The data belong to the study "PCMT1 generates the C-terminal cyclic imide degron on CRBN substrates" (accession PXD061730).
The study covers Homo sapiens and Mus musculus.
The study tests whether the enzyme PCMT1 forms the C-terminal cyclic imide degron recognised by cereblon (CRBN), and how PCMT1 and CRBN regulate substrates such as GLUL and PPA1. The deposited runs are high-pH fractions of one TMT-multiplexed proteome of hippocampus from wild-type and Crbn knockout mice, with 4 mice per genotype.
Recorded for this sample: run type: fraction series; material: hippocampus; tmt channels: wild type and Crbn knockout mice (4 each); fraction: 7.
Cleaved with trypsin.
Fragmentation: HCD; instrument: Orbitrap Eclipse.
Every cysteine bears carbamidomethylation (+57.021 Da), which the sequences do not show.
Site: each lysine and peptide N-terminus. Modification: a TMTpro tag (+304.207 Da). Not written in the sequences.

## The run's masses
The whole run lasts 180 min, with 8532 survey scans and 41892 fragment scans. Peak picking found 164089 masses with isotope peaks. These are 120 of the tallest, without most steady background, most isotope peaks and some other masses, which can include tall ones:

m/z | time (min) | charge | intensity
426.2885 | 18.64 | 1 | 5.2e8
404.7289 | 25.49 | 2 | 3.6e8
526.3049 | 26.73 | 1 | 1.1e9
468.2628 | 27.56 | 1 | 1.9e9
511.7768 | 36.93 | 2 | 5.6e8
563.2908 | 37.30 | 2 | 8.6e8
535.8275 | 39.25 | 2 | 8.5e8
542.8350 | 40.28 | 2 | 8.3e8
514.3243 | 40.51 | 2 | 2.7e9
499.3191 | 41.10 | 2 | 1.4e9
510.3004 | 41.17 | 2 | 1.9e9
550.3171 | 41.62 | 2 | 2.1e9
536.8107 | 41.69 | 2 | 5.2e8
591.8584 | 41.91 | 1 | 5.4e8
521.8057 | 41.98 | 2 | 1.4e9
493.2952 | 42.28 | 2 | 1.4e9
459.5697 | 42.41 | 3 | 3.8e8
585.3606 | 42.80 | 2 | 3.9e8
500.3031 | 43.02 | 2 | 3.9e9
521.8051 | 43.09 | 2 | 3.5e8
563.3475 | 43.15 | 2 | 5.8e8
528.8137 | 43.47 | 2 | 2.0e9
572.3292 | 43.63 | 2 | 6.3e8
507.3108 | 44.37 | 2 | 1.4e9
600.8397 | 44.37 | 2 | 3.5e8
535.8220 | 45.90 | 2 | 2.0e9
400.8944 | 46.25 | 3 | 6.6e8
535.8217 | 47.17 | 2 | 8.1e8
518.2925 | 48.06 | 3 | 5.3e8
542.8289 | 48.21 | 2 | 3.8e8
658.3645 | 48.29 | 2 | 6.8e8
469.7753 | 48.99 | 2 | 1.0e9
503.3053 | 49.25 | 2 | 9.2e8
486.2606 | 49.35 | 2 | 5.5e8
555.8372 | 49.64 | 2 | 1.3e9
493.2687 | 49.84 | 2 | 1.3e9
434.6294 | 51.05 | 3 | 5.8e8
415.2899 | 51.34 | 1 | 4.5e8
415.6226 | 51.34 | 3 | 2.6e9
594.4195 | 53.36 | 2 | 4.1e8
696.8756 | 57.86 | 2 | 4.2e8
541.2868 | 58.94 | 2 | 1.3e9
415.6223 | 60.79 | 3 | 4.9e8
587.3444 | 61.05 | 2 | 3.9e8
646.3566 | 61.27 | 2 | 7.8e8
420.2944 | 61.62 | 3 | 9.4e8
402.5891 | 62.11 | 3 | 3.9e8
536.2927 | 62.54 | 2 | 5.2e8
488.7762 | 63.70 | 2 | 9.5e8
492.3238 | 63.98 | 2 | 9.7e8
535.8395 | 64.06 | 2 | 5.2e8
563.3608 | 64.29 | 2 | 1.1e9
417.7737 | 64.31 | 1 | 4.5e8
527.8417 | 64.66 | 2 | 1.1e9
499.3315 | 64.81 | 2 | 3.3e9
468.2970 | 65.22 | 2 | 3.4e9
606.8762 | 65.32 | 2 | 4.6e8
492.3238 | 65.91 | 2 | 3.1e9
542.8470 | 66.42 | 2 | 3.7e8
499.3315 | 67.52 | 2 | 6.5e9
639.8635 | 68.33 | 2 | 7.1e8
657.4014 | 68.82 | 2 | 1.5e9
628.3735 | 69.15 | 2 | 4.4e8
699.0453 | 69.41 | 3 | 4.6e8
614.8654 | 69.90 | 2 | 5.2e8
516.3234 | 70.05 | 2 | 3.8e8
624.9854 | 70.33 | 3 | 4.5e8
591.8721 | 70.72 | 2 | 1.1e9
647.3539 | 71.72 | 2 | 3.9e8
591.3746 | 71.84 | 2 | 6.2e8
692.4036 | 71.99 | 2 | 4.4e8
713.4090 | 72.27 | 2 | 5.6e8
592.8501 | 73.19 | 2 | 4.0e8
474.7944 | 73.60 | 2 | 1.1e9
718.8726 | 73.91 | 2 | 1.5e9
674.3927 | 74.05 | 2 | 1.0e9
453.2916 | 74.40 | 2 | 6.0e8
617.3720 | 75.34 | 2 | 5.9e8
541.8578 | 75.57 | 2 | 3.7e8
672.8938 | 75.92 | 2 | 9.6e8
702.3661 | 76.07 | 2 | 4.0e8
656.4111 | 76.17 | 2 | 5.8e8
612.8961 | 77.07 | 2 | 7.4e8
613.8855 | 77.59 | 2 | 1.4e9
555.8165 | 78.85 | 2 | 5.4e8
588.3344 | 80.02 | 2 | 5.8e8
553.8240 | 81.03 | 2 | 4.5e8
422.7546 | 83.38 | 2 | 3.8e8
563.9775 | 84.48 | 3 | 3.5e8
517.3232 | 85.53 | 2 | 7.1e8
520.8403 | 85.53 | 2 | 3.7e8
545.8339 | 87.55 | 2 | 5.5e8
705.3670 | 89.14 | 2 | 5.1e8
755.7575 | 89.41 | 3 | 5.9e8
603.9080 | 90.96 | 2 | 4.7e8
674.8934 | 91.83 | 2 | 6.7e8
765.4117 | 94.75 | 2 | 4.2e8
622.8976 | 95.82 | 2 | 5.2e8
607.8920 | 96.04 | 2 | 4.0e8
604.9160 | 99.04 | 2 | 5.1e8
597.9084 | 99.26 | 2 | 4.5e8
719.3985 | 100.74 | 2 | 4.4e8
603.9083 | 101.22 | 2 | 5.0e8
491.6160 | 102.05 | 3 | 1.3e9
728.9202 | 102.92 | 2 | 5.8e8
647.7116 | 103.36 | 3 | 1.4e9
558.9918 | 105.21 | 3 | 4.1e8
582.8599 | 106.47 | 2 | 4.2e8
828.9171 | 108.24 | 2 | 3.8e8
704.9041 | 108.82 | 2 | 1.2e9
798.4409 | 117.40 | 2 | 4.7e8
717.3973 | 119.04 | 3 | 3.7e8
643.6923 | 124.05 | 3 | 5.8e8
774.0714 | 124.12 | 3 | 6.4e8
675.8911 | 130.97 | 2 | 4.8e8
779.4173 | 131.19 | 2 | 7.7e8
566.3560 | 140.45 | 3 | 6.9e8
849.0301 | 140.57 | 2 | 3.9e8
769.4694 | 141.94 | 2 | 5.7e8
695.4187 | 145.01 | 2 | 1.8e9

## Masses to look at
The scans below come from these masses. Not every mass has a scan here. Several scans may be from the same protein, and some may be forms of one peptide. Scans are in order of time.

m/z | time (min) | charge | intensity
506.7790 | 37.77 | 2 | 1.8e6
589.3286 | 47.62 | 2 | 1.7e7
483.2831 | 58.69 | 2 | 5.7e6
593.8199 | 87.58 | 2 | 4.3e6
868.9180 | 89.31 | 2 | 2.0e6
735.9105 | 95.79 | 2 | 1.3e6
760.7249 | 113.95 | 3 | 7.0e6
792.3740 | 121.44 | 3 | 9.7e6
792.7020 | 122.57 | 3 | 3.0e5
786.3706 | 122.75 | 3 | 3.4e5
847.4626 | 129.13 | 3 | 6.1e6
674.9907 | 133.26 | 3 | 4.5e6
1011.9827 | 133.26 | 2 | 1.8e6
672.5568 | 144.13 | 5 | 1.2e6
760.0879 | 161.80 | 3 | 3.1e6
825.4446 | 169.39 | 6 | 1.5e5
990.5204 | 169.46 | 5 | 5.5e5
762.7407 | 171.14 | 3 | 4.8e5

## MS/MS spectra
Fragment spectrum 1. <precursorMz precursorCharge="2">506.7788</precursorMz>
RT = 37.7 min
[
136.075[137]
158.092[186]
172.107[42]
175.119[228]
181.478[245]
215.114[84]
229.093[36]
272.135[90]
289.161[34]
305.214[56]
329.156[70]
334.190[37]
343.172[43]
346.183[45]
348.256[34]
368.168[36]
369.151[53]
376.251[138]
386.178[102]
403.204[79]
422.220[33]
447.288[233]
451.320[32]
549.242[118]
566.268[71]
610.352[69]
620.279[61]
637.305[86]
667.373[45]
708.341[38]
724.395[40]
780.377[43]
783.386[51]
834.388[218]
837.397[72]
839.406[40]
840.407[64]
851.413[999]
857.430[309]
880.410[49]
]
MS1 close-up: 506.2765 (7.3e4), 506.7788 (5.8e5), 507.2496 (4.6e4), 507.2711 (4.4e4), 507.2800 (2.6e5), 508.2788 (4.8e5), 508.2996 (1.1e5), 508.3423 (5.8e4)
Possible sequences: {"AAYGGGGR": "near certain, 99%"}
Source protein: Pyruvate carboxylase, mitochondrial (Pc, Q05920)
Peak annotations:
[
136.075[137] "imm(Y)"
158.092[186] "y1-NH3"
172.107[42] "none"
175.119[228] "y1"
181.478[245] "none"
215.114[84] "y2-NH3"
229.093[36] "internal GGGG"
272.135[90] "y3-NH3"
289.161[34] "y3"
305.214[56] "cleaved tag"
329.156[70] "y4-NH3"
334.190[37] "none"
343.172[43] "none"
346.183[45] "y4"
348.256[34] "a1"
368.168[36] "none"
369.151[53] "none"
376.251[138] "b1"
386.178[102] "y5-NH3"
403.204[79] "y5"
422.220[33] "none"
447.288[233] "b2"
451.320[32] "none"
549.242[118] "y6-NH3"
566.268[71] "y6"
610.352[69] "b3"
620.279[61] "y7-NH3"
637.305[86] "y7"
667.373[45] "b4"
708.341[38] "none"
724.395[40] "b5"
780.377[43] "none"
783.386[51] "none"
834.388[218] "none"
837.397[72] "none"
839.406[40] "none"
840.407[64] "none"
851.413[999] "none"
857.430[309] "none"
880.410[49] "none"
]

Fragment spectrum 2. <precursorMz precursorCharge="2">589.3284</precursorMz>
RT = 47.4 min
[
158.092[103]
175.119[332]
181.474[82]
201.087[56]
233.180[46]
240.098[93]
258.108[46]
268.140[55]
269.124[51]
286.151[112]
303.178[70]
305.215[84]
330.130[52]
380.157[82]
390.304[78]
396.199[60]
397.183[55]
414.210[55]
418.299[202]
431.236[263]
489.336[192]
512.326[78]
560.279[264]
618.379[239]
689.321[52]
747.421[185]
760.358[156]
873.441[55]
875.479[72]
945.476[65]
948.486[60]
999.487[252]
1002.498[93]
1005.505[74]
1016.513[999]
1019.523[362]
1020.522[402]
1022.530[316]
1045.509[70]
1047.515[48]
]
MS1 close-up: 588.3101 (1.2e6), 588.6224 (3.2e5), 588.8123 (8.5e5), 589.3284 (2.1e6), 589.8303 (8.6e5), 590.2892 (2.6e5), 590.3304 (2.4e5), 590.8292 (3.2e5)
Possible sequences: {"LAEEQQR": "toss-up, 50%", "IAEEQQR": "toss-up, 50%"}
Source protein: Dihydropyrimidinase-related protein 2 (Dpysl2, O08553) (or a close relative)
Peak annotations (top candidate):
[
158.092[103] "y1-NH3"
175.119[332] "y1"
181.474[82] "none"
201.087[56] "none"
233.180[46] "none"
240.098[93] "none"
258.108[46] "none"
268.140[55] "none"
269.124[51] "none"
286.151[112] "y2-NH3"
303.178[70] "y2"
305.215[84] "cleaved tag"
330.130[52] "internal AEE"
380.157[82] "none"
390.304[78] "a1"
396.199[60] "none"
397.183[55] "none"
414.210[55] "y3-NH3"
418.299[202] "b1"
431.236[263] "y3"
489.336[192] "b2"
512.326[78] "none"
560.279[264] "y4"
618.379[239] "b3"
689.321[52] "y5"
747.421[185] "b4"
760.358[156] "y6"
873.441[55] "none"
875.479[72] "b5"
945.476[65] "none"
948.486[60] "none"
999.487[252] "none"
1002.498[93] "none"
1005.505[74] "none"
1016.513[999] "none"
1019.523[362] "none"
1020.522[402] "none"
1022.530[316] "none"
1045.509[70] "none"
1047.515[48] "none"
]

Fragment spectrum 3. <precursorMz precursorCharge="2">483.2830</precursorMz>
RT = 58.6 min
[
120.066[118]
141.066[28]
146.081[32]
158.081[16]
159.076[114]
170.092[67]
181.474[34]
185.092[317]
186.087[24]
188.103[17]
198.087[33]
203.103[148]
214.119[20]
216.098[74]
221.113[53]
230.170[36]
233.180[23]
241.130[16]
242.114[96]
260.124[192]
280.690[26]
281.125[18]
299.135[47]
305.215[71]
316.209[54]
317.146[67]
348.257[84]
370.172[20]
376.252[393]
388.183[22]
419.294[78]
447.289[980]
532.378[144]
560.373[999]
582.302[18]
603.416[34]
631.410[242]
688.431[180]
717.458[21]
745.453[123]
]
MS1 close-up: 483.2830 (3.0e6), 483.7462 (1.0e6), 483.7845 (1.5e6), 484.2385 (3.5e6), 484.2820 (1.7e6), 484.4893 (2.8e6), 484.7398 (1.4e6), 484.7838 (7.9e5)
Possible sequences: {"AALAGGTT": "near certain, 99%"}
Source protein: Dihydropyrimidinase-related protein 2 (Dpysl2, O08553) (or a close relative)
Peak annotations:
[
120.066[118] "y1"
141.066[28] "internal GT-H2O"
146.081[32] "none"
158.081[16] "none"
159.076[114] "internal GT"
170.092[67] "none"
181.474[34] "none"
185.092[317] "none"
186.087[24] "internal AGG"
188.103[17] "none"
198.087[33] "internal GGT-H2O"
203.103[148] "y2-H2O"
214.119[20] "none"
216.098[74] "internal GGT"
221.113[53] "y2"
230.170[36] "none"
233.180[23] "none"
241.130[16] "none"
242.114[96] "none"
260.124[192] "y3-H2O"
280.690[26] "none"
281.125[18] "none"
299.135[47] "none"
305.215[71] "cleaved tag"
316.209[54] "none"
317.146[67] "y4-H2O"
348.257[84] "a1"
370.172[20] "none"
376.252[393] "b1"
388.183[22] "y5-H2O"
419.294[78] "a2"
447.289[980] "b2"
532.378[144] "a3"
560.373[999] "b3"
582.302[18] "none"
603.416[34] "a4"
631.410[242] "b4"
688.431[180] "b5"
717.458[21] "a6"
745.453[123] "b6"
]

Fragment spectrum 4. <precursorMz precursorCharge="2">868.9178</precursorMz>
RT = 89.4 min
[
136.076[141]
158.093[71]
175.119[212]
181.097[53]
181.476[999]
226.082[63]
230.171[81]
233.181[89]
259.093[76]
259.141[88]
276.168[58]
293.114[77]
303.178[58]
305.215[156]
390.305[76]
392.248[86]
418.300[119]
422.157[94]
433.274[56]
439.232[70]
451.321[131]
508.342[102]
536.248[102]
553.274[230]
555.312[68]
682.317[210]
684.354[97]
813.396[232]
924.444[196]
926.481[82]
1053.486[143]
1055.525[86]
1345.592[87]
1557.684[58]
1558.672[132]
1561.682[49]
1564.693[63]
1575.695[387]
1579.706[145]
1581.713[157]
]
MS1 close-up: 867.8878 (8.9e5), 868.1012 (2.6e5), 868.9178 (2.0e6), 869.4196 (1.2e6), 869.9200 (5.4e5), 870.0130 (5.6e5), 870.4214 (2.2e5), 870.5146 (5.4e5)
Possible sequences: {"SYEELEENYTR": "near certain, 99%"}
Source protein: Pyruvate carboxylase, mitochondrial (Pc, Q05920)
Peak annotations:
[
136.076[141] "imm(Y)"
158.093[71] "y1-NH3"
175.119[212] "y1"
181.097[53] "none"
181.476[999] "none"
226.082[63] "none"
230.171[81] "none"
233.181[89] "none"
259.093[76] "internal EE"
259.141[88] "y2-NH3"
276.168[58] "y2"
293.114[77] "internal YE"
303.178[58] "none"
305.215[156] "cleaved tag"
390.305[76] "none"
392.248[86] "b1"
418.300[119] "none"
422.157[94] "internal YEE"
433.274[56] "none"
439.232[70] "y3"
451.321[131] "none"
508.342[102] "none"
536.248[102] "y4-NH3"
553.274[230] "y4"
555.312[68] "b2"
682.317[210] "y5"
684.354[97] "b3"
813.396[232] "b4"
924.444[196] "y7"
926.481[82] "b5"
1053.486[143] "y8"
1055.525[86] "b6"
1345.592[87] "y10"
1557.684[58] "none"
1558.672[132] "none"
1561.682[49] "none"
1564.693[63] "none"
1575.695[387] "none"
1579.706[145] "none"
1581.713[157] "none"
]

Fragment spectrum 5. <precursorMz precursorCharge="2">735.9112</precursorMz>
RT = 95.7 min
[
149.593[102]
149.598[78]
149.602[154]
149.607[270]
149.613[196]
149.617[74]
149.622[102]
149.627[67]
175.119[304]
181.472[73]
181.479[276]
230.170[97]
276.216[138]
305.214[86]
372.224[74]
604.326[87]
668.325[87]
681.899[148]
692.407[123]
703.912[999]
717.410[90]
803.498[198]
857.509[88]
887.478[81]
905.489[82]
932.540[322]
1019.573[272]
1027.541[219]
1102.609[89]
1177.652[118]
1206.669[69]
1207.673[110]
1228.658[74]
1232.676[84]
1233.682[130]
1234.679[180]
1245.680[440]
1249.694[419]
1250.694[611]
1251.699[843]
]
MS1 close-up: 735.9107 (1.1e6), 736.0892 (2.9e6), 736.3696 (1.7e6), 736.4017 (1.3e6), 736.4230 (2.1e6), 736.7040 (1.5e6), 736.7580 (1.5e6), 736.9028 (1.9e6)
Possible sequences: {"M(+15.99)SELSTITLR": "very likely, 90%"}
Source protein: Pituitary adenylate cyclase-activating polypeptide type I receptor (Adcyap1r1, P70205)
Peak annotations:
[
149.593[102] "none"
149.598[78] "none"
149.602[154] "none"
149.607[270] "none"
149.613[196] "none"
149.617[74] "none"
149.622[102] "none"
149.627[67] "none"
175.119[304] "y1"
181.472[73] "none"
181.479[276] "none"
230.170[97] "none"
276.216[138] "none"
305.214[86] "cleaved tag"
372.224[74] "y3-NH3"
604.326[87] "b3-CH4SO"
668.325[87] "b3"
681.899[148] "none"
692.407[123] "none"
703.912[999] "precursor-CH4SO^2"
717.410[90] "b4-CH4SO"
803.498[198] "y7"
857.509[88] "none"
887.478[81] "none"
905.489[82] "b6-CH4SO"
932.540[322] "y8"
1019.573[272] "y9"
1027.541[219] "none"
1102.609[89] "none"
1177.652[118] "none"
1206.669[69] "none"
1207.673[110] "none"
1228.658[74] "none"
1232.676[84] "none"
1233.682[130] "none"
1234.679[180] "none"
1245.680[440] "none"
1249.694[419] "none"
1250.694[611] "none"
1251.699[843] "none"
]

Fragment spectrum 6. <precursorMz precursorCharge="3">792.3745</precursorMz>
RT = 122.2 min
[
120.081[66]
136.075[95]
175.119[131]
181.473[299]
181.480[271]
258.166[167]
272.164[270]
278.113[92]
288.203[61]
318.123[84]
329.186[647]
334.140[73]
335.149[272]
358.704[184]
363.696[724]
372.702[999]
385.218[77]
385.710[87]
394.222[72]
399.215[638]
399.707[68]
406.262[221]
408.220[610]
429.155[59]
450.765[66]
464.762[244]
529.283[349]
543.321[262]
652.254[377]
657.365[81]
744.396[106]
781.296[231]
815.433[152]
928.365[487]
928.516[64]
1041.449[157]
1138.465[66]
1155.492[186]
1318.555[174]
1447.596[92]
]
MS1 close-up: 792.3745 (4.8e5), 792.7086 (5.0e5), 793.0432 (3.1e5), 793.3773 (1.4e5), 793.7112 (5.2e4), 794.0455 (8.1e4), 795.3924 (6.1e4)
Possible sequences: {"THNSALEYNIFEGMECR": "near certain, 99%"}
Source protein: Dihydropyrimidinase-related protein 2 (Dpysl2, O08553)
Peak annotations:
[
120.081[66] "imm(F)"
136.075[95] "imm(Y)"
175.119[131] "y1"
181.473[299] "none"
181.480[271] "none"
258.166[167] "none"
272.164[270] "b2^2"
278.113[92] "internal YN"
288.203[61] "none"
318.123[84] "y2-NH3"
329.186[647] "b3^2"
334.140[73] "internal FEG"
335.149[272] "y2"
358.704[184] "none"
363.696[724] "b4-H2O^2"
372.702[999] "b4^2"
385.218[77] "none"
385.710[87] "none"
394.222[72] "none"
399.215[638] "b5-H2O^2"
399.707[68] "b5-NH3^2"
406.262[221] "b1"
408.220[610] "b5^2"
429.155[59] "none"
450.765[66] "none"
464.762[244] "b6^2"
529.283[349] "b7^2"
543.321[262] "b2"
652.254[377] "y5"
657.365[81] "b3"
744.396[106] "b4"
781.296[231] "y6"
815.433[152] "b5"
928.365[487] "y7"
928.516[64] "b6"
1041.449[157] "y8"
1138.465[66] "y9-NH3"
1155.492[186] "y9"
1318.555[174] "y10"
1447.596[92] "y11"
]

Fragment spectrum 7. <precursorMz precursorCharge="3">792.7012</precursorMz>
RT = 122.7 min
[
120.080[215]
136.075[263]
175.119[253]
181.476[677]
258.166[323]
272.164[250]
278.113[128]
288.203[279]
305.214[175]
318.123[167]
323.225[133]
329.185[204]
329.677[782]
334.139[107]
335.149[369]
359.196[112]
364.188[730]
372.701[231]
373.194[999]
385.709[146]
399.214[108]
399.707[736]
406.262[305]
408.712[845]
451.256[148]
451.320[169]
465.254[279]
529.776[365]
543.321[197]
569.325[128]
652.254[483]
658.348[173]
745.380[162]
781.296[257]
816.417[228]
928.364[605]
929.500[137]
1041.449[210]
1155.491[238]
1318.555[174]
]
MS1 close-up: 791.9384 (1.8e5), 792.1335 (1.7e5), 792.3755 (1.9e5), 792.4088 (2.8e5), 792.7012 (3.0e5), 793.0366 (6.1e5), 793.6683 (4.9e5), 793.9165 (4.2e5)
Compared with scan 6, the neutral mass is about 0.98 Da heavier. The peaks in common include that scan's y1, y2, y5, y6, y7, y8, y9 and y10. Moved by the same mass, divided by the ion's charge: scan 6's b3 to 658.348, b3^2 to 329.677, b4 to 745.380, b4^2 to 373.194, b5 to 816.417.
Possible sequences: {"THN(+0.98)SALEYNIFEGMECR": "near certain, 99%"}
Source protein: Dihydropyrimidinase-related protein 2 (Dpysl2, O08553)
Peak annotations:
[
120.080[215] "imm(F)"
136.075[263] "imm(Y)"
175.119[253] "y1"
181.476[677] "none"
258.166[323] "none"
272.164[250] "b2^2"
278.113[128] "internal YN"
288.203[279] "none"
305.214[175] "cleaved tag"
318.123[167] "y2-NH3"
323.225[133] "none"
329.185[204] "none"
329.677[782] "b3^2"
334.139[107] "internal FEG"
335.149[369] "y2"
359.196[112] "none"
364.188[730] "b4-H2O^2"
372.701[231] "none"
373.194[999] "b4^2"
385.709[146] "none"
399.214[108] "none"
399.707[736] "b5-H2O^2"
406.262[305] "b1"
408.712[845] "b5^2"
451.256[148] "none"
451.320[169] "none"
465.254[279] "b6^2"
529.776[365] "b7^2"
543.321[197] "b2"
569.325[128] "none"
652.254[483] "y5"
658.348[173] "b3"
745.380[162] "b4"
781.296[257] "y6"
816.417[228] "b5"
928.364[605] "y7"
929.500[137] "b6"
1041.449[210] "y8"
1155.491[238] "y9"
1318.555[174] "y10"
]

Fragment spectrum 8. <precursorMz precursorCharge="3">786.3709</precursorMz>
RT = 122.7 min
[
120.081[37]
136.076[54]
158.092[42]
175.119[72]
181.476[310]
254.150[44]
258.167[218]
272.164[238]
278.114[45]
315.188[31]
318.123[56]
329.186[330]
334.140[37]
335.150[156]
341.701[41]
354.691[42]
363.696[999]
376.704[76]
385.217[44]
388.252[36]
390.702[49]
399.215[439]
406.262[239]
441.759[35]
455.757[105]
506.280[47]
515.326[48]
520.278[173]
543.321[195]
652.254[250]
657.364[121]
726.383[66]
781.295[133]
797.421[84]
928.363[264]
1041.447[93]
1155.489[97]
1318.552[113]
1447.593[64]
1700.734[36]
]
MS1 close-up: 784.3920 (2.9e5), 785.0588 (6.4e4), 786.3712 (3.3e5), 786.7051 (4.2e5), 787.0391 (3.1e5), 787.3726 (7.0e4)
Relative to scan 6, this peptide measures about 18.01 Da lighter. Recurring here: scan 6's y2, y5, y6, y7, y8, y9, y10 and y11. Moved by the same mass, divided by the ion's charge: that scan's b4 to 726.383, b4^2 to 363.696, b5 to 797.421, b5^2 to 399.215, b6^2 to 455.757.
Possible sequences: {"THNS(-18.01)ALEYNIFEGMECR": "very likely, 90%"}
Source protein: Dihydropyrimidinase-related protein 2 (Dpysl2, O08553)
Peak annotations:
[
120.081[37] "imm(F)"
136.076[54] "imm(Y)"
158.092[42] "y1-NH3"
175.119[72] "y1"
181.476[310] "none"
254.150[44] "internal S(-18.01)AL"
258.167[218] "none"
272.164[238] "b2^2"
278.114[45] "internal YN"
315.188[31] "none"
318.123[56] "y2-NH3"
329.186[330] "b3^2"
334.140[37] "internal FEG"
335.150[156] "y2"
341.701[41] "none"
354.691[42] "b4-H2O^2"
363.696[999] "b4^2"
376.704[76] "none"
385.217[44] "none"
388.252[36] "none"
390.702[49] "b5-NH3^2"
399.215[439] "b5^2"
406.262[239] "b1"
441.759[35] "none"
455.757[105] "b6^2"
506.280[47] "none"
515.326[48] "a2"
520.278[173] "b7^2"
543.321[195] "b2"
652.254[250] "y5"
657.364[121] "b3"
726.383[66] "b4"
781.295[133] "y6"
797.421[84] "b5"
928.363[264] "y7"
1041.447[93] "y8"
1155.489[97] "y9"
1318.552[113] "y10"
1447.593[64] "y11"
1700.734[36] "y14"
]

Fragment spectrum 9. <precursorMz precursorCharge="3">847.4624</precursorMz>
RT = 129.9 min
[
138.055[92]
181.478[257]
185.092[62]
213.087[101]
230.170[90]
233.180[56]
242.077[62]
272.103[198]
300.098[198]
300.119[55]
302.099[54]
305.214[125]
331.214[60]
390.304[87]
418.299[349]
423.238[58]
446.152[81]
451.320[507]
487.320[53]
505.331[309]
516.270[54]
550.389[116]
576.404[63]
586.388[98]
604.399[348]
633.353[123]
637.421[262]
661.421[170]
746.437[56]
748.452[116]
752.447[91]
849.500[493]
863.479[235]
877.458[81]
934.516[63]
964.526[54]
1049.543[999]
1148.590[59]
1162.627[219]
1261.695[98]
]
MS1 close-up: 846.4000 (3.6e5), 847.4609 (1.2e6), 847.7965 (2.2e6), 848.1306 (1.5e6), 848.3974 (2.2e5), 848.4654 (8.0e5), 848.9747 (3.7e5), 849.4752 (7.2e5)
Possible sequences: {"ISVGSDADLVIW(+15.99)DPDSVK": "likely, 75%"}
Source protein: Dihydropyrimidinase-related protein 2 (Dpysl2, O08553), if the peptide is right
Peak annotations:
[
138.055[92] "none"
181.478[257] "none"
185.092[62] "internal DP-CO"
213.087[101] "internal DP"
230.170[90] "none"
233.180[56] "none"
242.077[62] "none"
272.103[198] "none"
300.098[198] "none"
300.119[55] "internal PDS"
302.099[54] "internal DAD"
305.214[125] "cleaved tag"
331.214[60] "none"
390.304[87] "a1"
418.299[349] "b1"
423.238[58] "none"
446.152[81] "none"
451.320[507] "y1"
487.320[53] "b2-H2O"
505.331[309] "b2"
516.270[54] "none"
550.389[116] "y2"
576.404[63] "a3"
586.388[98] "b3-H2O"
604.399[348] "b3"
633.353[123] "none"
637.421[262] "y3"
661.421[170] "b4"
746.437[56] "none"
748.452[116] "b5"
752.447[91] "y4"
849.500[493] "y5"
863.479[235] "b6"
877.458[81] "none"
934.516[63] "b7"
964.526[54] "y6"
1049.543[999] "b8"
1148.590[59] "y7-H2O"
1162.627[219] "b9"
1261.695[98] "b10"
]

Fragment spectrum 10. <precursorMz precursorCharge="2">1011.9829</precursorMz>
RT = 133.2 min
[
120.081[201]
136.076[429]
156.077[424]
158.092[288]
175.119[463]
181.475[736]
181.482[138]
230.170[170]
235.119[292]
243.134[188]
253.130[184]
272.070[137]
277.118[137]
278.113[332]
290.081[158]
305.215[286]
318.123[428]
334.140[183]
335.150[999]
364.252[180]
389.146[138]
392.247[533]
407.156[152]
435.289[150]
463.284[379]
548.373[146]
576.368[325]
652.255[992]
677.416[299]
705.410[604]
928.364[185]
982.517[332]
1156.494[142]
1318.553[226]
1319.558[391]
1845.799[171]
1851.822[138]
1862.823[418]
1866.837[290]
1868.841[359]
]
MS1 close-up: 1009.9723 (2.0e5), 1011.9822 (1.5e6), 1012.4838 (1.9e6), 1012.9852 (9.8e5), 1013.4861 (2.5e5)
Compared with scan 6, this peptide measures about 352.15 Da lighter. The peaks in common include that scan's y1, y2, y5, y7 and y10. Shifted by that mass: scan 6's b4 to 392.247 (b1 here), b5 to 463.284 (b2 here), b6 to 576.368 (b3 here).
Possible sequences: {"SALEYNIFEGMECR": "near certain, 99%"}
Source protein: Dihydropyrimidinase-related protein 2 (Dpysl2, O08553)
Peak annotations:
[
120.081[201] "imm(F)"
136.076[429] "imm(Y)"
156.077[424] "none"
158.092[288] "y1-NH3"
175.119[463] "y1"
181.475[736] "none"
181.482[138] "none"
230.170[170] "none"
235.119[292] "none"
243.134[188] "internal LE"
253.130[184] "none"
272.070[137] "internal EC-H2O"
277.118[137] "internal FE"
278.113[332] "internal YN"
290.081[158] "internal EC"
305.215[286] "cleaved tag"
318.123[428] "y2-NH3"
334.140[183] "internal FEG"
335.150[999] "y2"
364.252[180] "a1"
389.146[138] "internal EYN-H2O"
392.247[533] "b1"
407.156[152] "internal EYN"
435.289[150] "a2"
463.284[379] "b2"
548.373[146] "a3"
576.368[325] "b3"
652.255[992] "y5"
677.416[299] "a4"
705.410[604] "b4"
928.364[185] "y7"
982.517[332] "b6"
1156.494[142] "none"
1318.553[226] "y10"
1319.558[391] "none"
1845.799[171] "none"
1851.822[138] "none"
1862.823[418] "none"
1866.837[290] "none"
1868.841[359] "none"
]

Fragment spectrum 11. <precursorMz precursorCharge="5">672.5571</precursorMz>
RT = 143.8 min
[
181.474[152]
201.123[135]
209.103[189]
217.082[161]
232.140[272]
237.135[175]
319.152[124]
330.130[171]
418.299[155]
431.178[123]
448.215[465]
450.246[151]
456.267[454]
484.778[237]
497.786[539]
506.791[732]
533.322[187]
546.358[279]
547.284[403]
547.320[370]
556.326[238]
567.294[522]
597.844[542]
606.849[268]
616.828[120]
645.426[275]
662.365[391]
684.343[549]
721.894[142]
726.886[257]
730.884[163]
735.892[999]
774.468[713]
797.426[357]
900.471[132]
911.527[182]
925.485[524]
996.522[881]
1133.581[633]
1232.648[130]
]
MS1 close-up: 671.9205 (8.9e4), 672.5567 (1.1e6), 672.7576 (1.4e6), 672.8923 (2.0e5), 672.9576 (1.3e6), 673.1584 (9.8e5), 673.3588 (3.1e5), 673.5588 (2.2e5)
Possible sequences: {"LQVEHTVTEEITDVDLVHAQIHVSEGR": "near certain, 99%"}
Source protein: Pyruvate carboxylase, mitochondrial (Pc, Q05920)
Peak annotations:
[
181.474[152] "none"
201.123[135] "internal TV"
209.103[189] "internal HA"
217.082[161] "internal TD"
232.140[272] "y2"
237.135[175] "internal VH"
319.152[124] "none"
330.130[171] "internal DVD"
418.299[155] "b1"
431.178[123] "internal TDVD"
448.215[465] "y4"
450.246[151] "internal HAQI"
456.267[454] "b5^2"
484.778[237] "none"
497.786[539] "b6-H2O^2"
506.791[732] "b6^2"
533.322[187] "none"
546.358[279] "b2"
547.284[403] "y5"
547.320[370] "b7-H2O^2"
556.326[238] "b7^2"
567.294[522] "y10^2"
597.844[542] "b8-H2O^2"
606.849[268] "b8^2"
616.828[120] "y11^2"
645.426[275] "b3"
662.365[391] "b9-H2O^2"
684.343[549] "y6"
721.894[142] "none"
726.886[257] "b10-H2O^2"
730.884[163] "y13^2"
735.892[999] "b10^2"
774.468[713] "b4"
797.426[357] "y7"
900.471[132] "b13^2"
911.527[182] "b5"
925.485[524] "y8"
996.522[881] "y9"
1133.581[633] "y10"
1232.648[130] "y11"
]

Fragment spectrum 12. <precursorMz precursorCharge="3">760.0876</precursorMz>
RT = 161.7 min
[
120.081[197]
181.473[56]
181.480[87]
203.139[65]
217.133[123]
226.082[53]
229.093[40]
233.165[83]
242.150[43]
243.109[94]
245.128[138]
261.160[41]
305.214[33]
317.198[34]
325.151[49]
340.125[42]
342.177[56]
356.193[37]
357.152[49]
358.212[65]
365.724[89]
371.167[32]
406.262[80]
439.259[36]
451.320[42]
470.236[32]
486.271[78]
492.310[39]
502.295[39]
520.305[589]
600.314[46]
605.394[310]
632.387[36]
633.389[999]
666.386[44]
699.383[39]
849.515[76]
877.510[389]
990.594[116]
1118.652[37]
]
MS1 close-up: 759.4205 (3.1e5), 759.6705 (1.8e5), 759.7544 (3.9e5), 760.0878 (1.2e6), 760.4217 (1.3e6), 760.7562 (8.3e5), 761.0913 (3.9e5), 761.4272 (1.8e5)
Possible sequences: {"TNIPFLQNVLNNQQFLA": "very likely, 90%"}
Source protein: Pyruvate carboxylase, mitochondrial (Pc, Q05920)
Peak annotations:
[
120.081[197] "imm(F)"
181.473[56] "none"
181.480[87] "none"
203.139[65] "y2"
217.133[123] "internal PF-CO"
226.082[53] "none"
229.093[40] "internal NN"
233.165[83] "internal FL-CO"
242.150[43] "internal LQ"
243.109[94] "internal QN"
245.128[138] "internal PF"
261.160[41] "internal FL"
305.214[33] "cleaved tag"
317.198[34] "none"
325.151[49] "none"
340.125[42] "none"
342.177[56] "internal QNV"
356.193[37] "internal LQN"
357.152[49] "internal NNQ"
358.212[65] "internal IPF"
365.724[89] "none"
371.167[32] "internal NQQ"
406.262[80] "b1"
439.259[36] "none"
451.320[42] "none"
470.236[32] "internal LNNQ"
486.271[78] "internal PFLQ"
492.310[39] "a2"
502.295[39] "b2-H2O"
520.305[589] "b2"
600.314[46] "internal PFLQN"
605.394[310] "a3"
632.387[36] "none"
633.389[999] "b3"
666.386[44] "none"
699.383[39] "internal PFLQNV"
849.515[76] "a5"
877.510[389] "b5"
990.594[116] "b6"
1118.652[37] "b7"
]

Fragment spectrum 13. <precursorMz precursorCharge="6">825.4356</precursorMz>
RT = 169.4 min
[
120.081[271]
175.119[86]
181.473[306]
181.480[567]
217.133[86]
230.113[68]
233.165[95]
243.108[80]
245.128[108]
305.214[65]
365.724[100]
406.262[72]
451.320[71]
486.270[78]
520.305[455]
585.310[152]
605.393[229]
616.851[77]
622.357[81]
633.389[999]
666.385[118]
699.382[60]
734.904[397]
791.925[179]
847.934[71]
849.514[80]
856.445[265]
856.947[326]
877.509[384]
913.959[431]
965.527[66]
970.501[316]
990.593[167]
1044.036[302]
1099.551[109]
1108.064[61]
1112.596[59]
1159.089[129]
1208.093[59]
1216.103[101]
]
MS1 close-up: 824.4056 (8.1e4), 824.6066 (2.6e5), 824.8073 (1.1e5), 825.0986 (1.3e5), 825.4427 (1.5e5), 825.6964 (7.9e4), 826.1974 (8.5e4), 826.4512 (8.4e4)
Relative to scan 12, this peptide measures about 2669.33 Da heavier. Recurring here: scan 12's b1, b2, b3, b5 and b6.
Possible sequences: {"TNIPFLQNVLNNQQFLAGTVDTQFIDENPELFQLRPAQNR": "very likely, 90%"}
Source protein: Pyruvate carboxylase, mitochondrial (Pc, Q05920)
Peak annotations:
[
120.081[271] "imm(F)"
175.119[86] "y1"
181.473[306] "none"
181.480[567] "none"
217.133[86] "internal PF-CO"
230.113[68] "internal TQ"
233.165[95] "none"
243.108[80] "internal QN"
245.128[108] "internal PF"
305.214[65] "cleaved tag"
365.724[100] "none"
406.262[72] "b1"
451.320[71] "none"
486.270[78] "internal PFLQ"
520.305[455] "b2"
585.310[152] "y5"
605.393[229] "a3"
616.851[77] "none"
622.357[81] "none"
633.389[999] "b3"
666.385[118] "none"
699.382[60] "internal PFLQNV"
734.904[397] "y12^2"
791.925[179] "y13^2"
847.934[71] "y14-NH3^2"
849.514[80] "a5"
856.445[265] "y14^2"
856.947[326] "y14^2+i"
877.509[384] "b5"
913.959[431] "y15^2"
965.527[66] "y8-NH3"
970.501[316] "y16^2"
990.593[167] "b6"
1044.036[302] "y17^2"
1099.551[109] "y18-NH3^2"
1108.064[61] "y18^2"
1112.596[59] "y9-NH3"
1159.089[129] "none"
1208.093[59] "none"
1216.103[101] "y20^2"
]

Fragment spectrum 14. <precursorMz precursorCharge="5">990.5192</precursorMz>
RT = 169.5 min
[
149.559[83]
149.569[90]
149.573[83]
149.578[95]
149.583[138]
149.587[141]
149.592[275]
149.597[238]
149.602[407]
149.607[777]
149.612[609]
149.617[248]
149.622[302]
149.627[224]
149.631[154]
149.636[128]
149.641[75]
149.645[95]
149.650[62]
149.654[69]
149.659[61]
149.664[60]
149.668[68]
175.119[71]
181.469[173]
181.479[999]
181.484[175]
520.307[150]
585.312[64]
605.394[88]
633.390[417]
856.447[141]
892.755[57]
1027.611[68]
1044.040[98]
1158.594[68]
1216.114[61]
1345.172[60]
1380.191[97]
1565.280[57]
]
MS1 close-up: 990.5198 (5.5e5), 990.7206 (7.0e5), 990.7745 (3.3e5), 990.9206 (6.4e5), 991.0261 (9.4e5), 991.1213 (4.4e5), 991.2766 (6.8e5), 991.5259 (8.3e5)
Possible sequences: {"TNIPFLQNVLNNQQFLAGTVDTQFIDENPELFQLRPAQNR as its M+1 isotope": "toss-up, 45%", "TNIPFLQNVLN(+0.98)NQQFLAGTVDTQFIDENPELFQLRPAQNR": "long shot, 5%"}
Source protein: Pyruvate carboxylase, mitochondrial (Pc, Q05920), if the peptide is right
Peak annotations (top candidate):
[
149.559[83] "none"
149.569[90] "none"
149.573[83] "none"
149.578[95] "none"
149.583[138] "none"
149.587[141] "none"
149.592[275] "none"
149.597[238] "none"
149.602[407] "none"
149.607[777] "none"
149.612[609] "none"
149.617[248] "none"
149.622[302] "none"
149.627[224] "none"
149.631[154] "none"
149.636[128] "none"
149.641[75] "none"
149.645[95] "none"
149.650[62] "none"
149.654[69] "none"
149.659[61] "none"
149.664[60] "none"
149.668[68] "none"
175.119[71] "y1"
181.469[173] "none"
181.479[999] "none"
181.484[175] "none"
520.307[150] "b2"
585.312[64] "y5"
605.394[88] "a3"
633.390[417] "b3"
856.447[141] "y14^2"
892.755[57] "none"
1027.611[68] "none"
1044.040[98] "y17^2"
1158.594[68] "y19^2"
1216.114[61] "y20^2"
1345.172[60] "none"
1380.191[97] "y24^2"
1565.280[57] "none"
]

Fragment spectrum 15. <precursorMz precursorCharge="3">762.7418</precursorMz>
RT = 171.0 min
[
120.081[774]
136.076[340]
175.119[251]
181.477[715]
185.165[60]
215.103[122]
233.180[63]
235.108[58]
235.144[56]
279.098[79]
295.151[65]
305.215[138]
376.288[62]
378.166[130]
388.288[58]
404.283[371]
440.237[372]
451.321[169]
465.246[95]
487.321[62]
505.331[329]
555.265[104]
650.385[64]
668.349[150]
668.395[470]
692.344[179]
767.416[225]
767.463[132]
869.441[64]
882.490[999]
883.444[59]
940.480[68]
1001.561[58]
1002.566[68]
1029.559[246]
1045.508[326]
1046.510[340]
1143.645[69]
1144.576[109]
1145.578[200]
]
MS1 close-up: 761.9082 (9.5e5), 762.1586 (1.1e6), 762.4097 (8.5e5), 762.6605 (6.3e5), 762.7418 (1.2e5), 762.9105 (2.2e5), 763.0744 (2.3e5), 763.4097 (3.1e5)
Possible sequences: {"VTYVDFLVYDVLDQHR": "near certain, 99%"}
Source protein: Glutathione S-transferase Mu 2 (Gstm2, P15626)
Peak annotations:
[
120.081[774] "imm(F)"
136.076[340] "imm(Y)"
175.119[251] "y1"
181.477[715] "none"
185.165[60] "none"
215.103[122] "internal VD"
233.180[63] "none"
235.108[58] "none"
235.144[56] "none"
279.098[79] "internal YD"
295.151[65] "y2-NH3"
305.215[138] "cleaved tag"
376.288[62] "a1"
378.166[130] "internal YVD"
388.288[58] "none"
404.283[371] "b1"
440.237[372] "y3"
451.321[169] "none"
465.246[95] "none"
487.321[62] "b2-H2O"
505.331[329] "b2"
555.265[104] "y4"
650.385[64] "b3-H2O"
668.349[150] "y5"
668.395[470] "b3"
692.344[179] "none"
767.416[225] "y6"
767.463[132] "b4"
869.441[64] "none"
882.490[999] "b5"
883.444[59] "none"
940.480[68] "none"
1001.561[58] "a6"
1002.566[68] "a6+i"
1029.559[246] "b6"
1045.508[326] "y8"
1046.510[340] "y8+i"
1143.645[69] "none"
1144.576[109] "y9"
1145.578[200] "none"
]

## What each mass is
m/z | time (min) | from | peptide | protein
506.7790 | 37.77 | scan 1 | AAYGGGGR | Pc
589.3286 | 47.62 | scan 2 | LAEEQQR (I or L uncertain) | Dpysl2 (or a close relative)
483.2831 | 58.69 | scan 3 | AALAGGTT | Dpysl2 (or a close relative)
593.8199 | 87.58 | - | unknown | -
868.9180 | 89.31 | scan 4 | SYEELEENYTR | Pc
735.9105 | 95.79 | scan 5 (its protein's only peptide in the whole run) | M(+15.99)SELSTITLR | Adcyap1r1 (rests on one peptide)
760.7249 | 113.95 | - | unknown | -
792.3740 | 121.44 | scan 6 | THNSALEYNIFEGMECR | Dpysl2
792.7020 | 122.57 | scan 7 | THN(+0.98)SALEYNIFEGMECR | Dpysl2
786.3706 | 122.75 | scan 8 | THNS(-18.01)ALEYNIFEGMECR | Dpysl2
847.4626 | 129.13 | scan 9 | ISVGSDADLVIW(+15.99)DPDSVK (uncertain) | Dpysl2, if the peptide is right
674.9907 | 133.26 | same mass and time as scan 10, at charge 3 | SALEYNIFEGMECR | Dpysl2
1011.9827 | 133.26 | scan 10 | SALEYNIFEGMECR | Dpysl2
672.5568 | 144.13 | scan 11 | LQVEHTVTEEITDVDLVHAQIHVSEGR | Pc
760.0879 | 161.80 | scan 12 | TNIPFLQNVLNNQQFLA | Pc
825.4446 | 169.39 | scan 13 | TNIPFLQNVLNNQQFLAGTVDTQFIDENPELFQLRPAQNR | Pc
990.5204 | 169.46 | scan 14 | TNIPFLQNVLNNQQFLAGTVDTQFIDENPELFQLRPAQNR as its M+1 isotope (only a guess) | Pc, if the peptide is right
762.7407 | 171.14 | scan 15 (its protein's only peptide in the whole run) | VTYVDFLVYDVLDQHR | Gstm2 (rests on one peptide)

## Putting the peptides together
- Scans 1, 4, 11, 12 and 13: 5 peptides of Pyruvate carboxylase, mitochondrial (Pc, Q05920). These scans cover residues 195-202, 209-219, 329-355 and 457-496 of its 1178 residues. Scan 14 may belong here too.
- Scans 2, 3, 6, 7, 8 and 10: 4 peptides of Dihydropyrimidinase-related protein 2 (Dpysl2, O08553). These scans cover residues 95-102, 205-211 and 424-440 of its 572 residues. 2 of the peptides could also come from a close relative. Scan 9 may belong here too.